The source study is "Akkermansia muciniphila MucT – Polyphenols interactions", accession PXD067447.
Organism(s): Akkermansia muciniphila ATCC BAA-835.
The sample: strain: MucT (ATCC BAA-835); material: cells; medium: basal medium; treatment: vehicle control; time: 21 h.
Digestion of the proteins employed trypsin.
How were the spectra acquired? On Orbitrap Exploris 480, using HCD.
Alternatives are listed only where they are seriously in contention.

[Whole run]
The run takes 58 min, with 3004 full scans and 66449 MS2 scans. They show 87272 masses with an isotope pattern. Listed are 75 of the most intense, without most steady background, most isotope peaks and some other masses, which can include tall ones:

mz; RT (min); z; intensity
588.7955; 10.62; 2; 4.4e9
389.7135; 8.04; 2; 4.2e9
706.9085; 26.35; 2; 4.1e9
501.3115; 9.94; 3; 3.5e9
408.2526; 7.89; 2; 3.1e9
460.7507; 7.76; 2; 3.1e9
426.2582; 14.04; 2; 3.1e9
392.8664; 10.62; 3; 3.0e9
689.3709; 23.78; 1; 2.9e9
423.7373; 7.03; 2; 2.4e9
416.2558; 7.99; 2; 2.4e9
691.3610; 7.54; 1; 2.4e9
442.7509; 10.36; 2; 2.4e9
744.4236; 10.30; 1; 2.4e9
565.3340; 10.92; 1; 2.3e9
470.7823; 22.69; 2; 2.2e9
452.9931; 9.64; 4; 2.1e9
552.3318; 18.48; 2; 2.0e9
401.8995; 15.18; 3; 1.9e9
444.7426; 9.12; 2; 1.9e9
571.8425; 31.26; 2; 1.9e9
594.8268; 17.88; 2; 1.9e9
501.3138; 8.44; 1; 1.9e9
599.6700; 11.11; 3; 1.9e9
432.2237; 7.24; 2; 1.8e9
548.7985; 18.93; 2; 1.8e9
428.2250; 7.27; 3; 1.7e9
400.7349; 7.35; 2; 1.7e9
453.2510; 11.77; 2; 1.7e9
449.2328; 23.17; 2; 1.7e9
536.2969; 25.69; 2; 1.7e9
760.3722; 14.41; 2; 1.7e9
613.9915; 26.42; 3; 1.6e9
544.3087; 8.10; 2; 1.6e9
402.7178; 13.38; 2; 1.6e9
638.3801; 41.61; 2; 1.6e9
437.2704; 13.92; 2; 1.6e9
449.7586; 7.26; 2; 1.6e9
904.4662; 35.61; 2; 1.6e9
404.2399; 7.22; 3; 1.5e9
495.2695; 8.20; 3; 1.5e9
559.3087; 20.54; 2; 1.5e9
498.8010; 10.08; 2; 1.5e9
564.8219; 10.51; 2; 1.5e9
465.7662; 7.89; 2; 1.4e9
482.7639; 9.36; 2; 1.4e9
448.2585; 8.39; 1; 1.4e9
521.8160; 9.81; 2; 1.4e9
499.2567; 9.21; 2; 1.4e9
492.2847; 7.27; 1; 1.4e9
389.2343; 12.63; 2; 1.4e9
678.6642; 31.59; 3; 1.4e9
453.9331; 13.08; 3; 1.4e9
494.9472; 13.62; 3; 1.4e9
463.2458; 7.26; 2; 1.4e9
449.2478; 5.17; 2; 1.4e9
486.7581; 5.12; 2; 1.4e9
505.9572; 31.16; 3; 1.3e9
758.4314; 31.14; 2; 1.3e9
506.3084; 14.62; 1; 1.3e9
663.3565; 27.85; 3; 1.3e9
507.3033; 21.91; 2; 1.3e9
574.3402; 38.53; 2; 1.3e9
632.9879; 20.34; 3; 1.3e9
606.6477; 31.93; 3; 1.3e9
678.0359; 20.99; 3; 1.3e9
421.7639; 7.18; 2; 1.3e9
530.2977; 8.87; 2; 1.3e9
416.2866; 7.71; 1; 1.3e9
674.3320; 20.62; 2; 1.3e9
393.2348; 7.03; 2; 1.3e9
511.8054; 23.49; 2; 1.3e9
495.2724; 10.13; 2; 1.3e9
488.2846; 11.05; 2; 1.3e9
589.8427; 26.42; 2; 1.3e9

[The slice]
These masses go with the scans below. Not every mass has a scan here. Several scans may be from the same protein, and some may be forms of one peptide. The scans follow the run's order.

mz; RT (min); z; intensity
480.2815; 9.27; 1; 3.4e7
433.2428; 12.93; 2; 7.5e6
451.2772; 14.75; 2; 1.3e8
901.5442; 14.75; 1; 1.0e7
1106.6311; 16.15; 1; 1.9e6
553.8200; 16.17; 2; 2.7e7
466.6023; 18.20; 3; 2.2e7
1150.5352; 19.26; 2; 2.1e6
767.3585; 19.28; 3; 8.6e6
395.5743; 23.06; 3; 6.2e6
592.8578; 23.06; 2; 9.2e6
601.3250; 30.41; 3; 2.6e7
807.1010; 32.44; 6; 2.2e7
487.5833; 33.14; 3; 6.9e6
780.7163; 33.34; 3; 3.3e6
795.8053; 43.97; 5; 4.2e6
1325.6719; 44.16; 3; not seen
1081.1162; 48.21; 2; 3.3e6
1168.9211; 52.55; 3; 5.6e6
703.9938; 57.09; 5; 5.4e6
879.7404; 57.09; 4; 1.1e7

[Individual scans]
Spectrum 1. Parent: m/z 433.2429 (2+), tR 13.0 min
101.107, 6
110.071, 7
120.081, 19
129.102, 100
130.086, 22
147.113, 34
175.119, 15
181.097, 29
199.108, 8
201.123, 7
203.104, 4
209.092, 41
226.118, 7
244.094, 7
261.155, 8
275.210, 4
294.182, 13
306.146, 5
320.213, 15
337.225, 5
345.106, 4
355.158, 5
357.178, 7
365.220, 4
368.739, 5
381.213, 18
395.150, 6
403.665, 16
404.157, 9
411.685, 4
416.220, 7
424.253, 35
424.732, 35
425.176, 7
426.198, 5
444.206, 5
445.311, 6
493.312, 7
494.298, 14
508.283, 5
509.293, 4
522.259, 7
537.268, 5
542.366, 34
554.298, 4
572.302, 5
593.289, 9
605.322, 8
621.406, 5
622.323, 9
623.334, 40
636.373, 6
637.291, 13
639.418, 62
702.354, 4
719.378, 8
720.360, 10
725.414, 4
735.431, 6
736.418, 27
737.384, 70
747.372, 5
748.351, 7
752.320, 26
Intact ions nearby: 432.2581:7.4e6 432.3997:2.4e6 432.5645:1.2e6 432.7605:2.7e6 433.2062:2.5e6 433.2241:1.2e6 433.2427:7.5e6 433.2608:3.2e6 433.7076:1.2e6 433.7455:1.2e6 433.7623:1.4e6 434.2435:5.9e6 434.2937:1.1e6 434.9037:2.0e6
Peptide matches:
1. KNELSFK (very high)
Protein: DUF1573 domain-containing protein (Amuc_0191, B2UM86)
Marked peaks:
- y1, 147.113
- y2, 294.182
- y3, 381.213
- y4, 494.298
- y5, 623.334
- y6, 737.384
- b5, 572.302
- b6, 719.378
- y1-H2O, 129.102
- y1-NH3, 130.086
- y5-H2O, 605.322
- y6-NH3, 720.360
- b2-NH3, 226.118
- b3-NH3, 355.158
- b5-H2O, 554.298
- b6-NH3, 702.354
- a1, 101.107
- precursor-NH3++, 424.732
- internal NEL, 357.178
- internal NELS, 444.206
- imm. F, 120.081

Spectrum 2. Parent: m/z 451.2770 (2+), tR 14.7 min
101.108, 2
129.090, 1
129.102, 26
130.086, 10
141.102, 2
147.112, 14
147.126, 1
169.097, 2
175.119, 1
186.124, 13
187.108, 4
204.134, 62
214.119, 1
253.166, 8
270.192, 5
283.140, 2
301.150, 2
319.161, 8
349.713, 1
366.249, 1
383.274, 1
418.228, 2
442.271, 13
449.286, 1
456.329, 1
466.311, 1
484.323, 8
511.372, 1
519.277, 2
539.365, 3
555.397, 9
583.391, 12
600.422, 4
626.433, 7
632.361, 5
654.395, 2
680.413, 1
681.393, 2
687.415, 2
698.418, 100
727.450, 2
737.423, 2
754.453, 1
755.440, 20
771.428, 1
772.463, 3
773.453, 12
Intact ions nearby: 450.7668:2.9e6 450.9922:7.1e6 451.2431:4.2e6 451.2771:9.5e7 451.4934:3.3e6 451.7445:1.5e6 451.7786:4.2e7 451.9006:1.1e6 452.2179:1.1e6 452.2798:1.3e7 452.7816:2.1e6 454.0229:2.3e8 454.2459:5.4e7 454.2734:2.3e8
Peptide matches:
1. LRITVDGK (very high)
Protein: Biotin/lipoyl attachment domain-containing protein (Amuc_0203, B2UM98)
Marked peaks:
- y1, 147.112
- y2, 204.134
- y3, 319.161
- y4, 418.228
- y5, 519.277
- y6, 632.361
- b2, 270.192
- b3, 383.274
- b4, 484.323
- b5, 583.391
- b6, 698.418
- b6++, 349.713
- b7, 755.440
- y1-H2O, 129.102
- y1-NH3, 130.086
- y2-H2O, 186.124
- y2-NH3, 187.108
- y3-H2O, 301.150
- y7-NH3, 771.428
- b2-NH3, 253.166
- b3-NH3, 366.249
- b4-H2O, 466.311
- b6-H2O, 680.413
- b6-NH3, 681.393
- b7-H2O, 737.423
- a4, 456.329
- a5, 555.397
- precursor-H2O++, 442.271
- imm. K, 101.108

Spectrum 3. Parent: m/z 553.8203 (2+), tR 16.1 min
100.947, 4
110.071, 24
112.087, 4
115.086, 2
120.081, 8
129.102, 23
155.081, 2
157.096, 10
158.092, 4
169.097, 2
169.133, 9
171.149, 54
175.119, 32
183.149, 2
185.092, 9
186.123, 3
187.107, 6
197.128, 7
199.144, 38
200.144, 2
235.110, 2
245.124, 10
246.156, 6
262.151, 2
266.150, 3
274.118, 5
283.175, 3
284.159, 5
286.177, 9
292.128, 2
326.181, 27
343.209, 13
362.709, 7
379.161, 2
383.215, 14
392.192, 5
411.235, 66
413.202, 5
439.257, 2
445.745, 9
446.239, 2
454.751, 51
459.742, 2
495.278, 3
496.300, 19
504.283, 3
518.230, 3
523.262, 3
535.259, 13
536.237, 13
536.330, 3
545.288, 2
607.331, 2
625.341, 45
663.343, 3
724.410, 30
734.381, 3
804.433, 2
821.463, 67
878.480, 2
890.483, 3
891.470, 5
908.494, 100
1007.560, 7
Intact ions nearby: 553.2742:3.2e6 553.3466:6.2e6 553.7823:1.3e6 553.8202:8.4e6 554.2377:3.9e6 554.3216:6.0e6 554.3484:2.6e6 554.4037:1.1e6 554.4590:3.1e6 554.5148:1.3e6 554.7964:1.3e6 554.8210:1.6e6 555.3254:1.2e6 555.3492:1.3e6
Peptide matches:
1. VVSPVELHAR (very high)
Protein: Glutamine synthetase catalytic region (Amuc_1258, B2URJ8)
Marked peaks:
- y1, 175.119
- y2, 246.156
- y3, 383.215
- y4, 496.300
- y5, 625.341
- y6++, 362.709
- y7, 821.463
- y7++, 411.235
- y8, 908.494
- y8++, 454.751
- y9, 1007.560
- y9++, 504.283
- b2, 199.144
- b3, 286.177
- y1-NH3, 158.092
- y5-H2O, 607.331
- y7-NH3, 804.433
- y8-H2O, 890.483
- y8-NH3, 891.470
- y8-H2O++, 445.745
- y8-NH3++, 446.239
- y9-H2O++, 495.278
- a2, 171.149
- internal SP-CO, 157.096
- internal VS-H2O, 169.097
- internal PV-CO, 169.133
- internal SP, 185.092
- internal VS, 187.107
- internal PV, 197.128
- internal VSP-H2O, 266.150
- internal VSP, 284.159
- internal SPVE, 413.202
- internal PVEL, 439.257
- imm. H, 110.071
- imm. R-NH3, 112.087

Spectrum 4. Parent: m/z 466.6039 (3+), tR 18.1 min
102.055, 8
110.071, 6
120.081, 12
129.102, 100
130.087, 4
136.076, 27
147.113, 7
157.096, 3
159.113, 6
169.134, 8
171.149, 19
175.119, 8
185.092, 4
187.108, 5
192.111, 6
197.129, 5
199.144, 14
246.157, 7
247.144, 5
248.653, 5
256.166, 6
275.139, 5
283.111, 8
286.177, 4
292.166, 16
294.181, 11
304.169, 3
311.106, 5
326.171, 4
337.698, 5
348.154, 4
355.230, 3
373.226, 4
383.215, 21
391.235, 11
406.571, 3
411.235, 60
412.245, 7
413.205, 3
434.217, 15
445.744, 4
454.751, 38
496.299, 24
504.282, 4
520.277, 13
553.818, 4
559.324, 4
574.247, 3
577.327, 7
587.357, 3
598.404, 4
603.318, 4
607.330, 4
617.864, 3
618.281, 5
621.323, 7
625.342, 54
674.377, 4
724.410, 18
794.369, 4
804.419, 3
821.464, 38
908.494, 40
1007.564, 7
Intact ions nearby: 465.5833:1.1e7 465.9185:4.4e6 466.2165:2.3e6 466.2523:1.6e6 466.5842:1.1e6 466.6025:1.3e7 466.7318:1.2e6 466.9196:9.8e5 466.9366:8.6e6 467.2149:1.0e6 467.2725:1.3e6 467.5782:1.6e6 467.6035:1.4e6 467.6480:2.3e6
Against scan 3, the neutral mass is about 291.16 Da heavier. Shared peaks include scan 3's y4, y5, y7, y7++, y8, y8++, y9 and y9++.
Peptide matches:
1. YKVVSPVELHAR (very high)
Protein: Glutamine synthetase catalytic region (Amuc_1258, B2URJ8)
Marked peaks:
- y1, 175.119
- y2, 246.157
- y3, 383.215
- y3++, 192.111
- y4, 496.299
- y4++, 248.653
- y5, 625.342
- y6, 724.410
- y7, 821.464
- y7++, 411.235
- y8, 908.494
- y8++, 454.751
- y9, 1007.564
- y9++, 504.282
- y10++, 553.818
- y11++, 617.864
- y11+++, 412.245
- b2, 292.166
- b3, 391.235
- b6++, 337.698
- y5-H2O, 607.330
- y5-H2O++, 304.169
- y8-H2O++, 445.744
- b2-NH3, 275.139
- b3-H2O, 373.226
- b5-H2O, 559.324
- internal SP-CO, 157.096
- internal VS-CO, 159.113
- internal PV-CO, 169.134
- internal VV-CO, 171.149
- internal SP, 185.092
- internal VS, 187.108
- internal PV, 197.129
- internal VV, 199.144
- internal VVS, 286.177
- internal PVE, 326.171
- internal SPVE, 413.205
- imm. E, 102.055
- imm. H, 110.071
- imm. Y, 136.076

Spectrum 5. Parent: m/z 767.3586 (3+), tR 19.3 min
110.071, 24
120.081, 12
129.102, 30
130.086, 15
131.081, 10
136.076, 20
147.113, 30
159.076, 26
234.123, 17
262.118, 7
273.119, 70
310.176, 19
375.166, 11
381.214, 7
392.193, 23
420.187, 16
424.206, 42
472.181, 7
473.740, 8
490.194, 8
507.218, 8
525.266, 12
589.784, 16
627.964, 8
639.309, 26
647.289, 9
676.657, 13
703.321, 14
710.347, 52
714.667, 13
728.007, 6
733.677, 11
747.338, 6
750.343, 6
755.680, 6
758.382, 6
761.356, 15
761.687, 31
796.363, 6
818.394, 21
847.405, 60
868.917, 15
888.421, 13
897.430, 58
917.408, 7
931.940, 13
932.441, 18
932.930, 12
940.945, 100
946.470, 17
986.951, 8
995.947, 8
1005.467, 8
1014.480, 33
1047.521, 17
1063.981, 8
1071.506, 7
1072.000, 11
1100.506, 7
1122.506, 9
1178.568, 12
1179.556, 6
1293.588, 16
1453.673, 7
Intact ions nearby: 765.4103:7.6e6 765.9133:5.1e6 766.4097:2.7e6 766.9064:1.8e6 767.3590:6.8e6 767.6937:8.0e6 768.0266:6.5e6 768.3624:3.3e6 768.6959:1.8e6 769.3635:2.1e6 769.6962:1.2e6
Peptide matches:
1. TGNFSGTVDKDMTVHANGSAYK (very high)
Protein: DUF1573 domain-containing protein (Amuc_0191, B2UM86)
Marked peaks:
- y1, 147.113
- y2, 310.176
- y3, 381.214
- y5, 525.266
- y6, 639.309
- y7, 710.347
- y8, 847.405
- y8++, 424.206
- y9, 946.470
- y9++, 473.740
- y10, 1047.521
- y11, 1178.568
- y11++, 589.784
- y12, 1293.588
- y15++, 818.394
- y16++, 868.917
- y17++, 897.430
- y18++, 940.945
- y19++, 1014.480
- y19+++, 676.657
- y20++, 1071.506
- y20+++, 714.667
- y21+++, 733.677
- b2, 159.076
- b3, 273.119
- b4, 420.187
- b5, 507.218
- b11, 1122.506
- b14, 1453.673
- b20++, 995.947
- y1-H2O, 129.102
- y1-NH3, 130.086
- y18-H2O++, 931.940
- y19-H2O++, 1005.467
- b5-NH3, 490.194
- b8-NH3, 747.338
- b20-H2O++, 986.951
- a2, 131.081
- a4, 392.193
- precursor-H2O+++, 761.356
- precursor-NH3+++, 761.687
- internal NF-CO, 234.123
- internal NF, 262.118
- internal KDM, 375.166
- imm. H, 110.071
- imm. F, 120.081
- imm. Y, 136.076
- y18-H2O++ 13C, 932.441
- y20++ 13C, 1072.000

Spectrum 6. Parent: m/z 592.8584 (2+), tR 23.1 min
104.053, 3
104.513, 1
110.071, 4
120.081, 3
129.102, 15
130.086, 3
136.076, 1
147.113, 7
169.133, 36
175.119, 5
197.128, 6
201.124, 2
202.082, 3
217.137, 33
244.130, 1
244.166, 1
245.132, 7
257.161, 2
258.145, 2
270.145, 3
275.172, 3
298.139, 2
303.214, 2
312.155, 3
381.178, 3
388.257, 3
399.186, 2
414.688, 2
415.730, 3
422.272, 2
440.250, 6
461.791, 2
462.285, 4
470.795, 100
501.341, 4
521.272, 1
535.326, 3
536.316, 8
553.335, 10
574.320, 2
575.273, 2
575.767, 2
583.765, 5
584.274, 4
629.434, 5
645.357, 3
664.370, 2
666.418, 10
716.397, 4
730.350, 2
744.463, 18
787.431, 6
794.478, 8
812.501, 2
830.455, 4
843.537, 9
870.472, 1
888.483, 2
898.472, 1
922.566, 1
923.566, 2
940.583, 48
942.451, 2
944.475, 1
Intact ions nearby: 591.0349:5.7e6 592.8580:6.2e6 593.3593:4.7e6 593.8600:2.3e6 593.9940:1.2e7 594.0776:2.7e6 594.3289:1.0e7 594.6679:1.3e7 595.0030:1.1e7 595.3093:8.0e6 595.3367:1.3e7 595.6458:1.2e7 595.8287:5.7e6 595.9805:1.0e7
Peptide matches:
1. LMPVDKIIQK (very high)
Protein: Phosphopantothenoylcysteine decarboxylase (Amuc_0463, B2UNI9)
Marked peaks:
- y1, 147.113
- y2, 275.172
- y3, 388.257
- y4, 501.341
- y5, 629.434
- y6, 744.463
- y7, 843.537
- y7++, 422.272
- y8, 940.583
- y8++, 470.795
- y9++, 536.316
- b2, 245.132
- y1-H2O, 129.102
- y1-NH3, 130.086
- y2-H2O, 257.161
- y2-NH3, 258.145
- y8-H2O, 922.566
- y8-NH3, 923.566
- y8-H2O++, 461.791
- y8-NH3++, 462.285
- a2, 217.137
- internal PV-CO, 169.133
- internal PV, 197.128
- internal DK, 244.130
- internal PVD, 312.155
- internal PVDK, 440.250
- internal PVDKI, 553.335
- internal PVDKII, 666.418
- imm. M, 104.053

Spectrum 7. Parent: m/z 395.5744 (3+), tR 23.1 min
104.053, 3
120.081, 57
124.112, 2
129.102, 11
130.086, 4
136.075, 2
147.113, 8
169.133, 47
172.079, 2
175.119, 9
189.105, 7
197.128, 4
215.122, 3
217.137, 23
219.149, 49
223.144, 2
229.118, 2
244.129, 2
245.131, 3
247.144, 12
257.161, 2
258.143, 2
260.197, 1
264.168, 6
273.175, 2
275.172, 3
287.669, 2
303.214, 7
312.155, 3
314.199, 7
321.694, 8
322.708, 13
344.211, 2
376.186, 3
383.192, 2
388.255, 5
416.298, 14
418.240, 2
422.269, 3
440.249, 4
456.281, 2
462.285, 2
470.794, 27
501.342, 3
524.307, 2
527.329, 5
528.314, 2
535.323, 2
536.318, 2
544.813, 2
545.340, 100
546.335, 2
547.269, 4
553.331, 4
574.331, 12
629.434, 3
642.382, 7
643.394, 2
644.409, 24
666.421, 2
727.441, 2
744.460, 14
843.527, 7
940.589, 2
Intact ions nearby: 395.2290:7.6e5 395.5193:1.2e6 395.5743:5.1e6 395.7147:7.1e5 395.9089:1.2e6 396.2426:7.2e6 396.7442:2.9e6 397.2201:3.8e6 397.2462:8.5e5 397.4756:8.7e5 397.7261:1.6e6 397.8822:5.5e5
Same neutral mass as scan 6, at another charge and at about the same time. Recurring here: that scan's y4, y5, y6, y7, y7++, y8, y8++ and y9++.
Peptide matches:
1. LMPVDKIIQK (very high)
Protein: Phosphopantothenoylcysteine decarboxylase (Amuc_0463, B2UNI9)
Marked peaks:
- y1, 147.113
- y2, 275.172
- y3, 388.255
- y4, 501.342
- y5, 629.434
- y6, 744.460
- y7, 843.527
- y7++, 422.269
- y8, 940.589
- y8++, 470.794
- y8+++, 314.199
- y9++, 536.318
- b2, 245.131
- y1-H2O, 129.102
- y1-NH3, 130.086
- y2-H2O, 257.161
- y2-NH3, 258.143
- y6-NH3, 727.441
- y8-NH3++, 462.285
- a2, 217.137
- internal PVD, 312.155
- internal PVDK, 440.249
- internal VDKI, 456.281
- internal PVDKI, 553.331
- internal PVDKII, 666.421
- imm. M, 104.053

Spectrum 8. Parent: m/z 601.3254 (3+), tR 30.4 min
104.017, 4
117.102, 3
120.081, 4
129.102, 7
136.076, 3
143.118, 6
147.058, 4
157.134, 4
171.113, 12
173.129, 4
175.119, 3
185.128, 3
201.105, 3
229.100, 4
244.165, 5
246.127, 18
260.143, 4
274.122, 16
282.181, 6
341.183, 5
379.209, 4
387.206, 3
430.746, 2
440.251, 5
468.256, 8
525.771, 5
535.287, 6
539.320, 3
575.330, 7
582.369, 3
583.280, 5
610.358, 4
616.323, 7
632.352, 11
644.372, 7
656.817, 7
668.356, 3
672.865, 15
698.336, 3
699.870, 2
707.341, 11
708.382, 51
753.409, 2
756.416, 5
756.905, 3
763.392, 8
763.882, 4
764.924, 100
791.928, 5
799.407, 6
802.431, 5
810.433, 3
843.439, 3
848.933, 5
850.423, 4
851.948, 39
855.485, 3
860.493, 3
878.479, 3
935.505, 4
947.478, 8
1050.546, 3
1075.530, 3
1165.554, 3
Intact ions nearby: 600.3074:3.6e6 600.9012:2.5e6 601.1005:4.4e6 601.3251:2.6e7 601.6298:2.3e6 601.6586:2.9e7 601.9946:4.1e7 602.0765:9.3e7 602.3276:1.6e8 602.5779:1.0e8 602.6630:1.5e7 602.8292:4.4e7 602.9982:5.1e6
Peptide matches: no peptide assigned
Part of the spectrum fits: VAVPDKVVALTFDDGPHGTLTPR [z=4] - b2 171.113, y1 175.119, b6 610.358, y6 644.372, y8 878.479, y9 935.505, y11 1165.554

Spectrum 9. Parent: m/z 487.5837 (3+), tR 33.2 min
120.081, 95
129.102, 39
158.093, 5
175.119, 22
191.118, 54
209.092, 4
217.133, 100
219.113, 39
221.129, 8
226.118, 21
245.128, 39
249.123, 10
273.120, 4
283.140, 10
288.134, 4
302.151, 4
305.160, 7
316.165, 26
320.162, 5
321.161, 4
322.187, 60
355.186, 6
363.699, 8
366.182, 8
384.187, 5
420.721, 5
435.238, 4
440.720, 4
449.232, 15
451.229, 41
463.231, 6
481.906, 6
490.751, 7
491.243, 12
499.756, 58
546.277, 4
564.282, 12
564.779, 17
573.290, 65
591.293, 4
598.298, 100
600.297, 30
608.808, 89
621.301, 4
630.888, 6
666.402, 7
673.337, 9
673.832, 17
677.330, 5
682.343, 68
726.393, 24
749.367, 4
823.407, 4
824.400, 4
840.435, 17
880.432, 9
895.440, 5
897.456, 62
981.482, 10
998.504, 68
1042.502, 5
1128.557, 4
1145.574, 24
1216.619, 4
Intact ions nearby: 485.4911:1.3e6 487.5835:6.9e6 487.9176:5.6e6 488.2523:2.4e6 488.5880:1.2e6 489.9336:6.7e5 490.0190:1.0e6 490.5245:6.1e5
Peptide matches:
1. PFAFTGNKFEFR (very high)
Protein: Glutamine synthetase catalytic region (Amuc_1258, B2URJ8)
Marked peaks:
- y1, 175.119
- y2, 322.187
- y3, 451.229
- y3++, 226.118
- y4, 598.298
- y5, 726.393
- y5++, 363.699
- y6, 840.435
- y6++, 420.721
- y7, 897.456
- y7++, 449.232
- y8, 998.504
- y8++, 499.756
- y9, 1145.574
- y9++, 573.290
- y10, 1216.619
- y10++, 608.808
- y11++, 682.343
- b2, 245.128
- b3, 316.165
- b4, 463.231
- b5, 564.282
- b6, 621.301
- y1-NH3, 158.093
- y2-NH3, 305.160
- y5-NH3++, 355.186
- y6-NH3, 823.407
- y7-NH3, 880.432
- y7-NH3++, 440.720
- y8-NH3, 981.482
- y8-H2O++, 490.751
- y8-NH3++, 491.243
- y9-NH3++, 564.779
- y10-NH3++, 600.297
- y11-H2O++, 673.337
- y11-NH3++, 673.832
- a2, 217.133
- a4, 435.238
- precursor-NH3+++, 481.906
- internal FA-CO, 191.118
- internal FA, 219.113
- internal FT-CO, 221.129
- internal FT, 249.123
- internal TGN, 273.120
- internal AFT-H2O, 302.151
- internal AFT, 320.162
- internal FAF, 366.182
- imm. F, 120.081

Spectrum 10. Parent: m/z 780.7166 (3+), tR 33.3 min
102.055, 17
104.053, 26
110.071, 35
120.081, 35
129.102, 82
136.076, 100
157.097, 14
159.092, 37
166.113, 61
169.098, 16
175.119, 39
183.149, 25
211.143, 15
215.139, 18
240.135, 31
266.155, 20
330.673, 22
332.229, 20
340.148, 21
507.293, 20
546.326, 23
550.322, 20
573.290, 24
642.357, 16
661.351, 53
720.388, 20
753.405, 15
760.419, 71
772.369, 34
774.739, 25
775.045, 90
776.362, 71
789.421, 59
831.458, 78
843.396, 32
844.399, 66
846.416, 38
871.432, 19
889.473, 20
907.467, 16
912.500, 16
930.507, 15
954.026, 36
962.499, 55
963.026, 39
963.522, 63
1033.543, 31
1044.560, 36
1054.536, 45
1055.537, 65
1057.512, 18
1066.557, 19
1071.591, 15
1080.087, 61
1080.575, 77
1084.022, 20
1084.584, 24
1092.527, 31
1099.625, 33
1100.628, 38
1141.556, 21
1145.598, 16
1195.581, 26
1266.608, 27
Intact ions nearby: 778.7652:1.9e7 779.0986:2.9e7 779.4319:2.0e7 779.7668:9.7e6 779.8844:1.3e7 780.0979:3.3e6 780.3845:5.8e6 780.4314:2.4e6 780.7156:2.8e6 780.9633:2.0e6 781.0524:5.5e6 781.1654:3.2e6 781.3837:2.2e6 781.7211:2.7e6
Peptide matches:
1. RILFSGDGYGEAWVEEAERR (high)
Protein: Glutamine synthetase catalytic region (Amuc_1258, B2URJ8)
Marked peaks:
- y1, 175.119
- y2++, 166.113
- y4++, 266.155
- y5++, 330.673
- y9++, 573.290
- y13++, 776.362
- y19++, 1092.527
- b7, 789.421
- b11, 1195.581
- b12, 1266.608
- y6-NH3, 772.369
- y7-NH3, 871.432
- y8-NH3, 1057.512
- y19-NH3++, 1084.022
- precursor-NH3+++, 775.045
- imm. E, 102.055
- imm. F, 120.081
- imm. Y, 136.076
- imm. W, 159.092

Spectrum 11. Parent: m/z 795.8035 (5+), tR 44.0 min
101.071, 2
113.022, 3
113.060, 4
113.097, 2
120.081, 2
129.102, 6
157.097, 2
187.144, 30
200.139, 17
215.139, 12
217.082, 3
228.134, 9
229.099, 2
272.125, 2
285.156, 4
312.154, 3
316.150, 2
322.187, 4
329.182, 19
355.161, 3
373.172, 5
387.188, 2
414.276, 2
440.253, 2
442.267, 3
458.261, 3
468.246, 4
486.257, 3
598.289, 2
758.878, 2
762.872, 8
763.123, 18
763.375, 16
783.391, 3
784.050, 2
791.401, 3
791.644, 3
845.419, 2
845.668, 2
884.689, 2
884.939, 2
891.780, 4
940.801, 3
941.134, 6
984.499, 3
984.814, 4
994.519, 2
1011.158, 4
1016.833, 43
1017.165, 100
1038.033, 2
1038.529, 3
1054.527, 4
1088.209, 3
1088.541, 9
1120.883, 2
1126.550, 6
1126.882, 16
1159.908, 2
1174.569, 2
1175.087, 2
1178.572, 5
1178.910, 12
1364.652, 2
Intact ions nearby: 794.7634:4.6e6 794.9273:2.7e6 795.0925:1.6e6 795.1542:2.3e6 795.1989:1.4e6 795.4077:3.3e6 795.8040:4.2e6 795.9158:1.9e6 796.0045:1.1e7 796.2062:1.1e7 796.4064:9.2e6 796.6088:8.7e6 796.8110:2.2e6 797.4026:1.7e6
Peptide matches:
1. TINIGVDTLPMFPLDASDRNRTSPFAFTGNKFEFR (high)
Protein: Glutamine synthetase catalytic region (Amuc_1258, B2URJ8)
Marked peaks:
- y2, 322.187
- y17++, 1038.033
- y20++, 1174.569
- y20+++, 783.391
- y23+++, 891.780
- y24+++, 940.801
- y26+++, 1016.833
- y27+++, 1054.527
- y28+++, 1088.209
- y31+++, 1178.572
- b2, 215.139
- b3, 329.182
- b4, 442.267
- b3-NH3, 312.154
- a2, 187.144
- internal GVD, 272.125
- internal NIG, 285.156
- internal VDT, 316.150
- internal GVDT, 373.172
- internal LDAS, 387.188
- imm. F, 120.081
- y24+++ 13C, 941.134
- y26+++ 13C, 1017.165
- y17++ 13C, 1038.529
- y28+++ 13C, 1088.541
- y31+++ 13C, 1178.910

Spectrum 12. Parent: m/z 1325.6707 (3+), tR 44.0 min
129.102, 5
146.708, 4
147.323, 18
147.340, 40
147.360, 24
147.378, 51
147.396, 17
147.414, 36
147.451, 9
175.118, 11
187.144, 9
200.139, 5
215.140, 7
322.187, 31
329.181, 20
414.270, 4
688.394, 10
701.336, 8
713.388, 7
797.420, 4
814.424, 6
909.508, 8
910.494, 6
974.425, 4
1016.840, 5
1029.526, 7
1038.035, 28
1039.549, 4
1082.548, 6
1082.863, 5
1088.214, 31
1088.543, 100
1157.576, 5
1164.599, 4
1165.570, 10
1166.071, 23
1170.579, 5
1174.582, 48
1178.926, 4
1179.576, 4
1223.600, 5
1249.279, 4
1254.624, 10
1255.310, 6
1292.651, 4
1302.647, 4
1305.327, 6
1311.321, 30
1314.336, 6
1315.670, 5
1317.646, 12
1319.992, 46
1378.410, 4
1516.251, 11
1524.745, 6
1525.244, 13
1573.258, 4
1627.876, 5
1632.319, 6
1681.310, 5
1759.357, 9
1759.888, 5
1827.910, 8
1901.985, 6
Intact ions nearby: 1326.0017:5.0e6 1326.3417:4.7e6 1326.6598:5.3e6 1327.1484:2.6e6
Same neutral mass as scan 11, in a different charge state and at about the same time. Shared peaks include scan 11's b2, b3, y2, y17++ and y20++.
Peptide matches:
1. TINIGVDTLPMFPLDASDRNRTSPFAFTGNKFEFR (high)
Protein: Glutamine synthetase catalytic region (Amuc_1258, B2URJ8)
Marked peaks:
- y1, 175.118
- y2, 322.187
- y17++, 1038.035
- y20++, 1174.582
- y26++, 1524.745
- b2, 215.140
- b3, 329.181
- b7, 713.388
- b8, 814.424
- y17-NH3++, 1029.526
- y20-H2O++, 1165.570
- y20-NH3++, 1166.071
- y21-NH3++, 1223.600
- y26-NH3++, 1516.251
- b8-NH3, 797.420
- b9-H2O, 909.508
- b9-NH3, 910.494
- a2, 187.144
- precursor-NH3+++, 1319.992
- internal PMFPLD, 701.336
- y26++ 13C, 1525.244

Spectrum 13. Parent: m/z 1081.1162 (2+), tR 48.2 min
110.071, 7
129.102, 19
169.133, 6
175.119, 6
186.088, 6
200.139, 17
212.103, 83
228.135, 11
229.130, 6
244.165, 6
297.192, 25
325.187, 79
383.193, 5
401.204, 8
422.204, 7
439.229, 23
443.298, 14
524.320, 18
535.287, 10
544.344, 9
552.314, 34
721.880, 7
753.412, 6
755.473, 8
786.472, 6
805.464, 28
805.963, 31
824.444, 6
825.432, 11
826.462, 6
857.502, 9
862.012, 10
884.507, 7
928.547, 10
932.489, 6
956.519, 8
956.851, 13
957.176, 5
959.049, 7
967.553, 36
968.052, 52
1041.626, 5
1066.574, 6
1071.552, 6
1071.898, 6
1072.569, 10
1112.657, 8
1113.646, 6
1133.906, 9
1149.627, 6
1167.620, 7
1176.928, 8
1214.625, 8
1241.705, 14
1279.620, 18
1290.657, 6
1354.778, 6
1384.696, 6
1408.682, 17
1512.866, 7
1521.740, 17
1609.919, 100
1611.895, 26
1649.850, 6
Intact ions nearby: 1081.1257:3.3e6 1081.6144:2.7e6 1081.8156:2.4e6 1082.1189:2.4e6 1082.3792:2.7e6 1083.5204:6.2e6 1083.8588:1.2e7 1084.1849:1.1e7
Peptide matches:
1. NLPNIPGTIEALAALETPKAK (very high)
Protein: Glutamine synthetase catalytic region (Amuc_1258, B2URJ8)
Marked peaks:
- y4, 443.298
- y5, 544.344
- y7, 786.472
- y8, 857.502
- y9, 928.547
- y10, 1041.626
- y11, 1112.657
- y12, 1241.705
- y13, 1354.778
- y15, 1512.866
- y16, 1609.919
- y16++, 805.464
- y17++, 862.012
- y19++, 967.553
- b2, 228.135
- b3, 325.187
- b4, 439.229
- b5, 552.314
- y1-H2O, 129.102
- y19-NH3++, 959.049
- b4-NH3, 422.204
- b5-NH3, 535.287
- a2, 200.139
- a3, 297.192
- a5, 524.320
- internal PN, 212.103
- internal GTIE, 401.204
- y16++ 13C, 805.963
- y19++ 13C, 968.052

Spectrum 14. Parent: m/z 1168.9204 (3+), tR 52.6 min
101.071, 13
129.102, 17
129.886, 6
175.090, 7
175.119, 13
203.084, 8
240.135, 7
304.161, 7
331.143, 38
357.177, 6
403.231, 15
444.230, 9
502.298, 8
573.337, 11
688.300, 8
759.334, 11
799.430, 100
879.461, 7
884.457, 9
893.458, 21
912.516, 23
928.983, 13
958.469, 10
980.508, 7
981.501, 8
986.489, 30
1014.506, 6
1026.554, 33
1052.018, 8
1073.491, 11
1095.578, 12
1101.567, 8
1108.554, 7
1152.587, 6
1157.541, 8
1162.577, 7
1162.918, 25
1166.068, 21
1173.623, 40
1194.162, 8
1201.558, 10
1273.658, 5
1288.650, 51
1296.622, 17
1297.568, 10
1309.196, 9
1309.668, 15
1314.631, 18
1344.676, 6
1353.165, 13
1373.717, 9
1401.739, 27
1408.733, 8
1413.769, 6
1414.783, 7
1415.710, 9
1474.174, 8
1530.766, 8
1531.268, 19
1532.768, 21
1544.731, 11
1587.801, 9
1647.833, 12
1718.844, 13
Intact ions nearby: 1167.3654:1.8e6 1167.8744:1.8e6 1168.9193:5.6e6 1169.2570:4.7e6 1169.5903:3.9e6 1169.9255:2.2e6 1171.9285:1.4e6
Peptide matches: not identified

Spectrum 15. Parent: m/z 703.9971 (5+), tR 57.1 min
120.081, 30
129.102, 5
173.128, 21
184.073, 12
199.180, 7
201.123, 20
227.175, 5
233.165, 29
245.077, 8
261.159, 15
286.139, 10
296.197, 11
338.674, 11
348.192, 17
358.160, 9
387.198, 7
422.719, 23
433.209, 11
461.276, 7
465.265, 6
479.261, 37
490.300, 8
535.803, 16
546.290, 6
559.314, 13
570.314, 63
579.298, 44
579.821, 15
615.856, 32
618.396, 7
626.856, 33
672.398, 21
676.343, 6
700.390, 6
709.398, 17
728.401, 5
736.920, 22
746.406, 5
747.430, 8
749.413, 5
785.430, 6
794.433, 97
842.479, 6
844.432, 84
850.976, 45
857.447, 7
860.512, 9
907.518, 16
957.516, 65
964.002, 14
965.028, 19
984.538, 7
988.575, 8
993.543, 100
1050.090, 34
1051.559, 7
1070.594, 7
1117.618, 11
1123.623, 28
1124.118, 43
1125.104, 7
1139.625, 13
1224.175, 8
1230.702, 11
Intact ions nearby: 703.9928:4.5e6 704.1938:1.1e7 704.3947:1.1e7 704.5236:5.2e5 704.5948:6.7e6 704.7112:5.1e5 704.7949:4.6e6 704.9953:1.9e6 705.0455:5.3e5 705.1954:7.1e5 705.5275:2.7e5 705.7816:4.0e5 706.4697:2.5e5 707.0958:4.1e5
Peptide matches:
1. LGAHEAPPAIISIFLGDLLDEIIEQIEKGGTKK (very high)
Protein: Glutamine synthetase catalytic region (Amuc_1258, B2URJ8)
Marked peaks:
- y5, 490.300
- y6, 618.396
- y7, 747.430
- y8, 860.512
- y9, 988.575
- y10, 1117.618
- y10++, 559.314
- y11, 1230.702
- y11++, 615.856
- y12++, 672.398
- y13++, 736.920
- y15++, 850.976
- y16++, 907.518
- y18++, 993.543
- y19++, 1050.090
- y19+++, 700.390
- y20++, 1123.623
- y20+++, 749.413
- b7, 676.343
- b7++, 338.674
- b8++, 387.198
- b9, 844.432
- b9++, 422.719
- b10, 957.516
- b10++, 479.261
- b11, 1070.594
- b11++, 535.803
- b14++, 709.398
- y1-H2O, 129.102
- y13-NH3++, 728.401
- y18-H2O++, 984.538
- b12-H2O, 1139.625
- b12-H2O++, 570.314
- b13-H2O++, 626.856
- internal IS-CO, 173.128
- internal II-CO, 199.180
- internal IS, 201.123
- internal II, 227.175
- internal IF-CO, 233.165
- internal DE, 245.077
- internal IF, 261.159
- internal LGD, 286.139
- internal SIF, 348.192
- internal LDE, 358.160
- internal FLGD, 433.209
- internal ISIF, 461.276
- imm. F, 120.081
- y20++ 13C, 1124.118

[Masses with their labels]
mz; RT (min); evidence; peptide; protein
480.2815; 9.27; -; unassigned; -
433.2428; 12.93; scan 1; KNELSFK; DUF1573 domain-containing protein (B2UM86)
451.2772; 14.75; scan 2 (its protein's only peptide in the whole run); LRITVDGK; Biotin/lipoyl attachment domain-containing protein (B2UM98) (rests on one peptide)
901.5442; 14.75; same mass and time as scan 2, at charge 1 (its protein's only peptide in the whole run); LRITVDGK; Biotin/lipoyl attachment domain-containing protein (B2UM98) (rests on one peptide)
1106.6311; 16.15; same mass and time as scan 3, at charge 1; VVSPVELHAR; Glutamine synthetase catalytic region (B2URJ8)
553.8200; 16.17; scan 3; VVSPVELHAR; Glutamine synthetase catalytic region (B2URJ8)
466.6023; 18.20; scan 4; YKVVSPVELHAR; Glutamine synthetase catalytic region (B2URJ8)
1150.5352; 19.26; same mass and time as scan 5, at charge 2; TGNFSGTVDKDMTVHANGSAYK; DUF1573 domain-containing protein (B2UM86)
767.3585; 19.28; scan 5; TGNFSGTVDKDMTVHANGSAYK; DUF1573 domain-containing protein (B2UM86)
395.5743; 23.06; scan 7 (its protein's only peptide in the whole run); LMPVDKIIQK; Phosphopantothenoylcysteine decarboxylase (B2UNI9) (rests on one peptide)
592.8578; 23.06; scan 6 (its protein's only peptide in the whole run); LMPVDKIIQK; Phosphopantothenoylcysteine decarboxylase (B2UNI9) (rests on one peptide)
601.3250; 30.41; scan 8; unassigned; -
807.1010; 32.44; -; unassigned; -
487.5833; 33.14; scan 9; PFAFTGNKFEFR; Glutamine synthetase catalytic region (B2URJ8)
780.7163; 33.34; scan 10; RILFSGDGYGEAWVEEAERR; Glutamine synthetase catalytic region (B2URJ8)
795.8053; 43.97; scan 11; TINIGVDTLPMFPLDASDRNRTSPFAFTGNKFEFR; Glutamine synthetase catalytic region (B2URJ8)
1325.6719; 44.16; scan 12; TINIGVDTLPMFPLDASDRNRTSPFAFTGNKFEFR; Glutamine synthetase catalytic region (B2URJ8)
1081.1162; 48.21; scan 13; NLPNIPGTIEALAALETPKAK; Glutamine synthetase catalytic region (B2URJ8)
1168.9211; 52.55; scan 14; unassigned; -
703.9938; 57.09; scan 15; LGAHEAPPAIISIFLGDLLDEIIEQIEKGGTKK; Glutamine synthetase catalytic region (B2URJ8)
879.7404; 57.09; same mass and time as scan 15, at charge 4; LGAHEAPPAIISIFLGDLLDEIIEQIEKGGTKK; Glutamine synthetase catalytic region (B2URJ8)

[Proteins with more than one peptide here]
- Scans 1 and 5: 2 peptides of DUF1573 domain-containing protein (Amuc_0191, B2UM86). These scans cover residues 21-27 and 93-114 of its 220 residues.
- Scans 3, 4, 9, 10, 11, 12, 13 and 15: 7 peptides of Glutamine synthetase catalytic region (Amuc_1258, B2URJ8). These scans cover residues 393-425, 431-465, 522-562 and 568-579 of its 703 residues.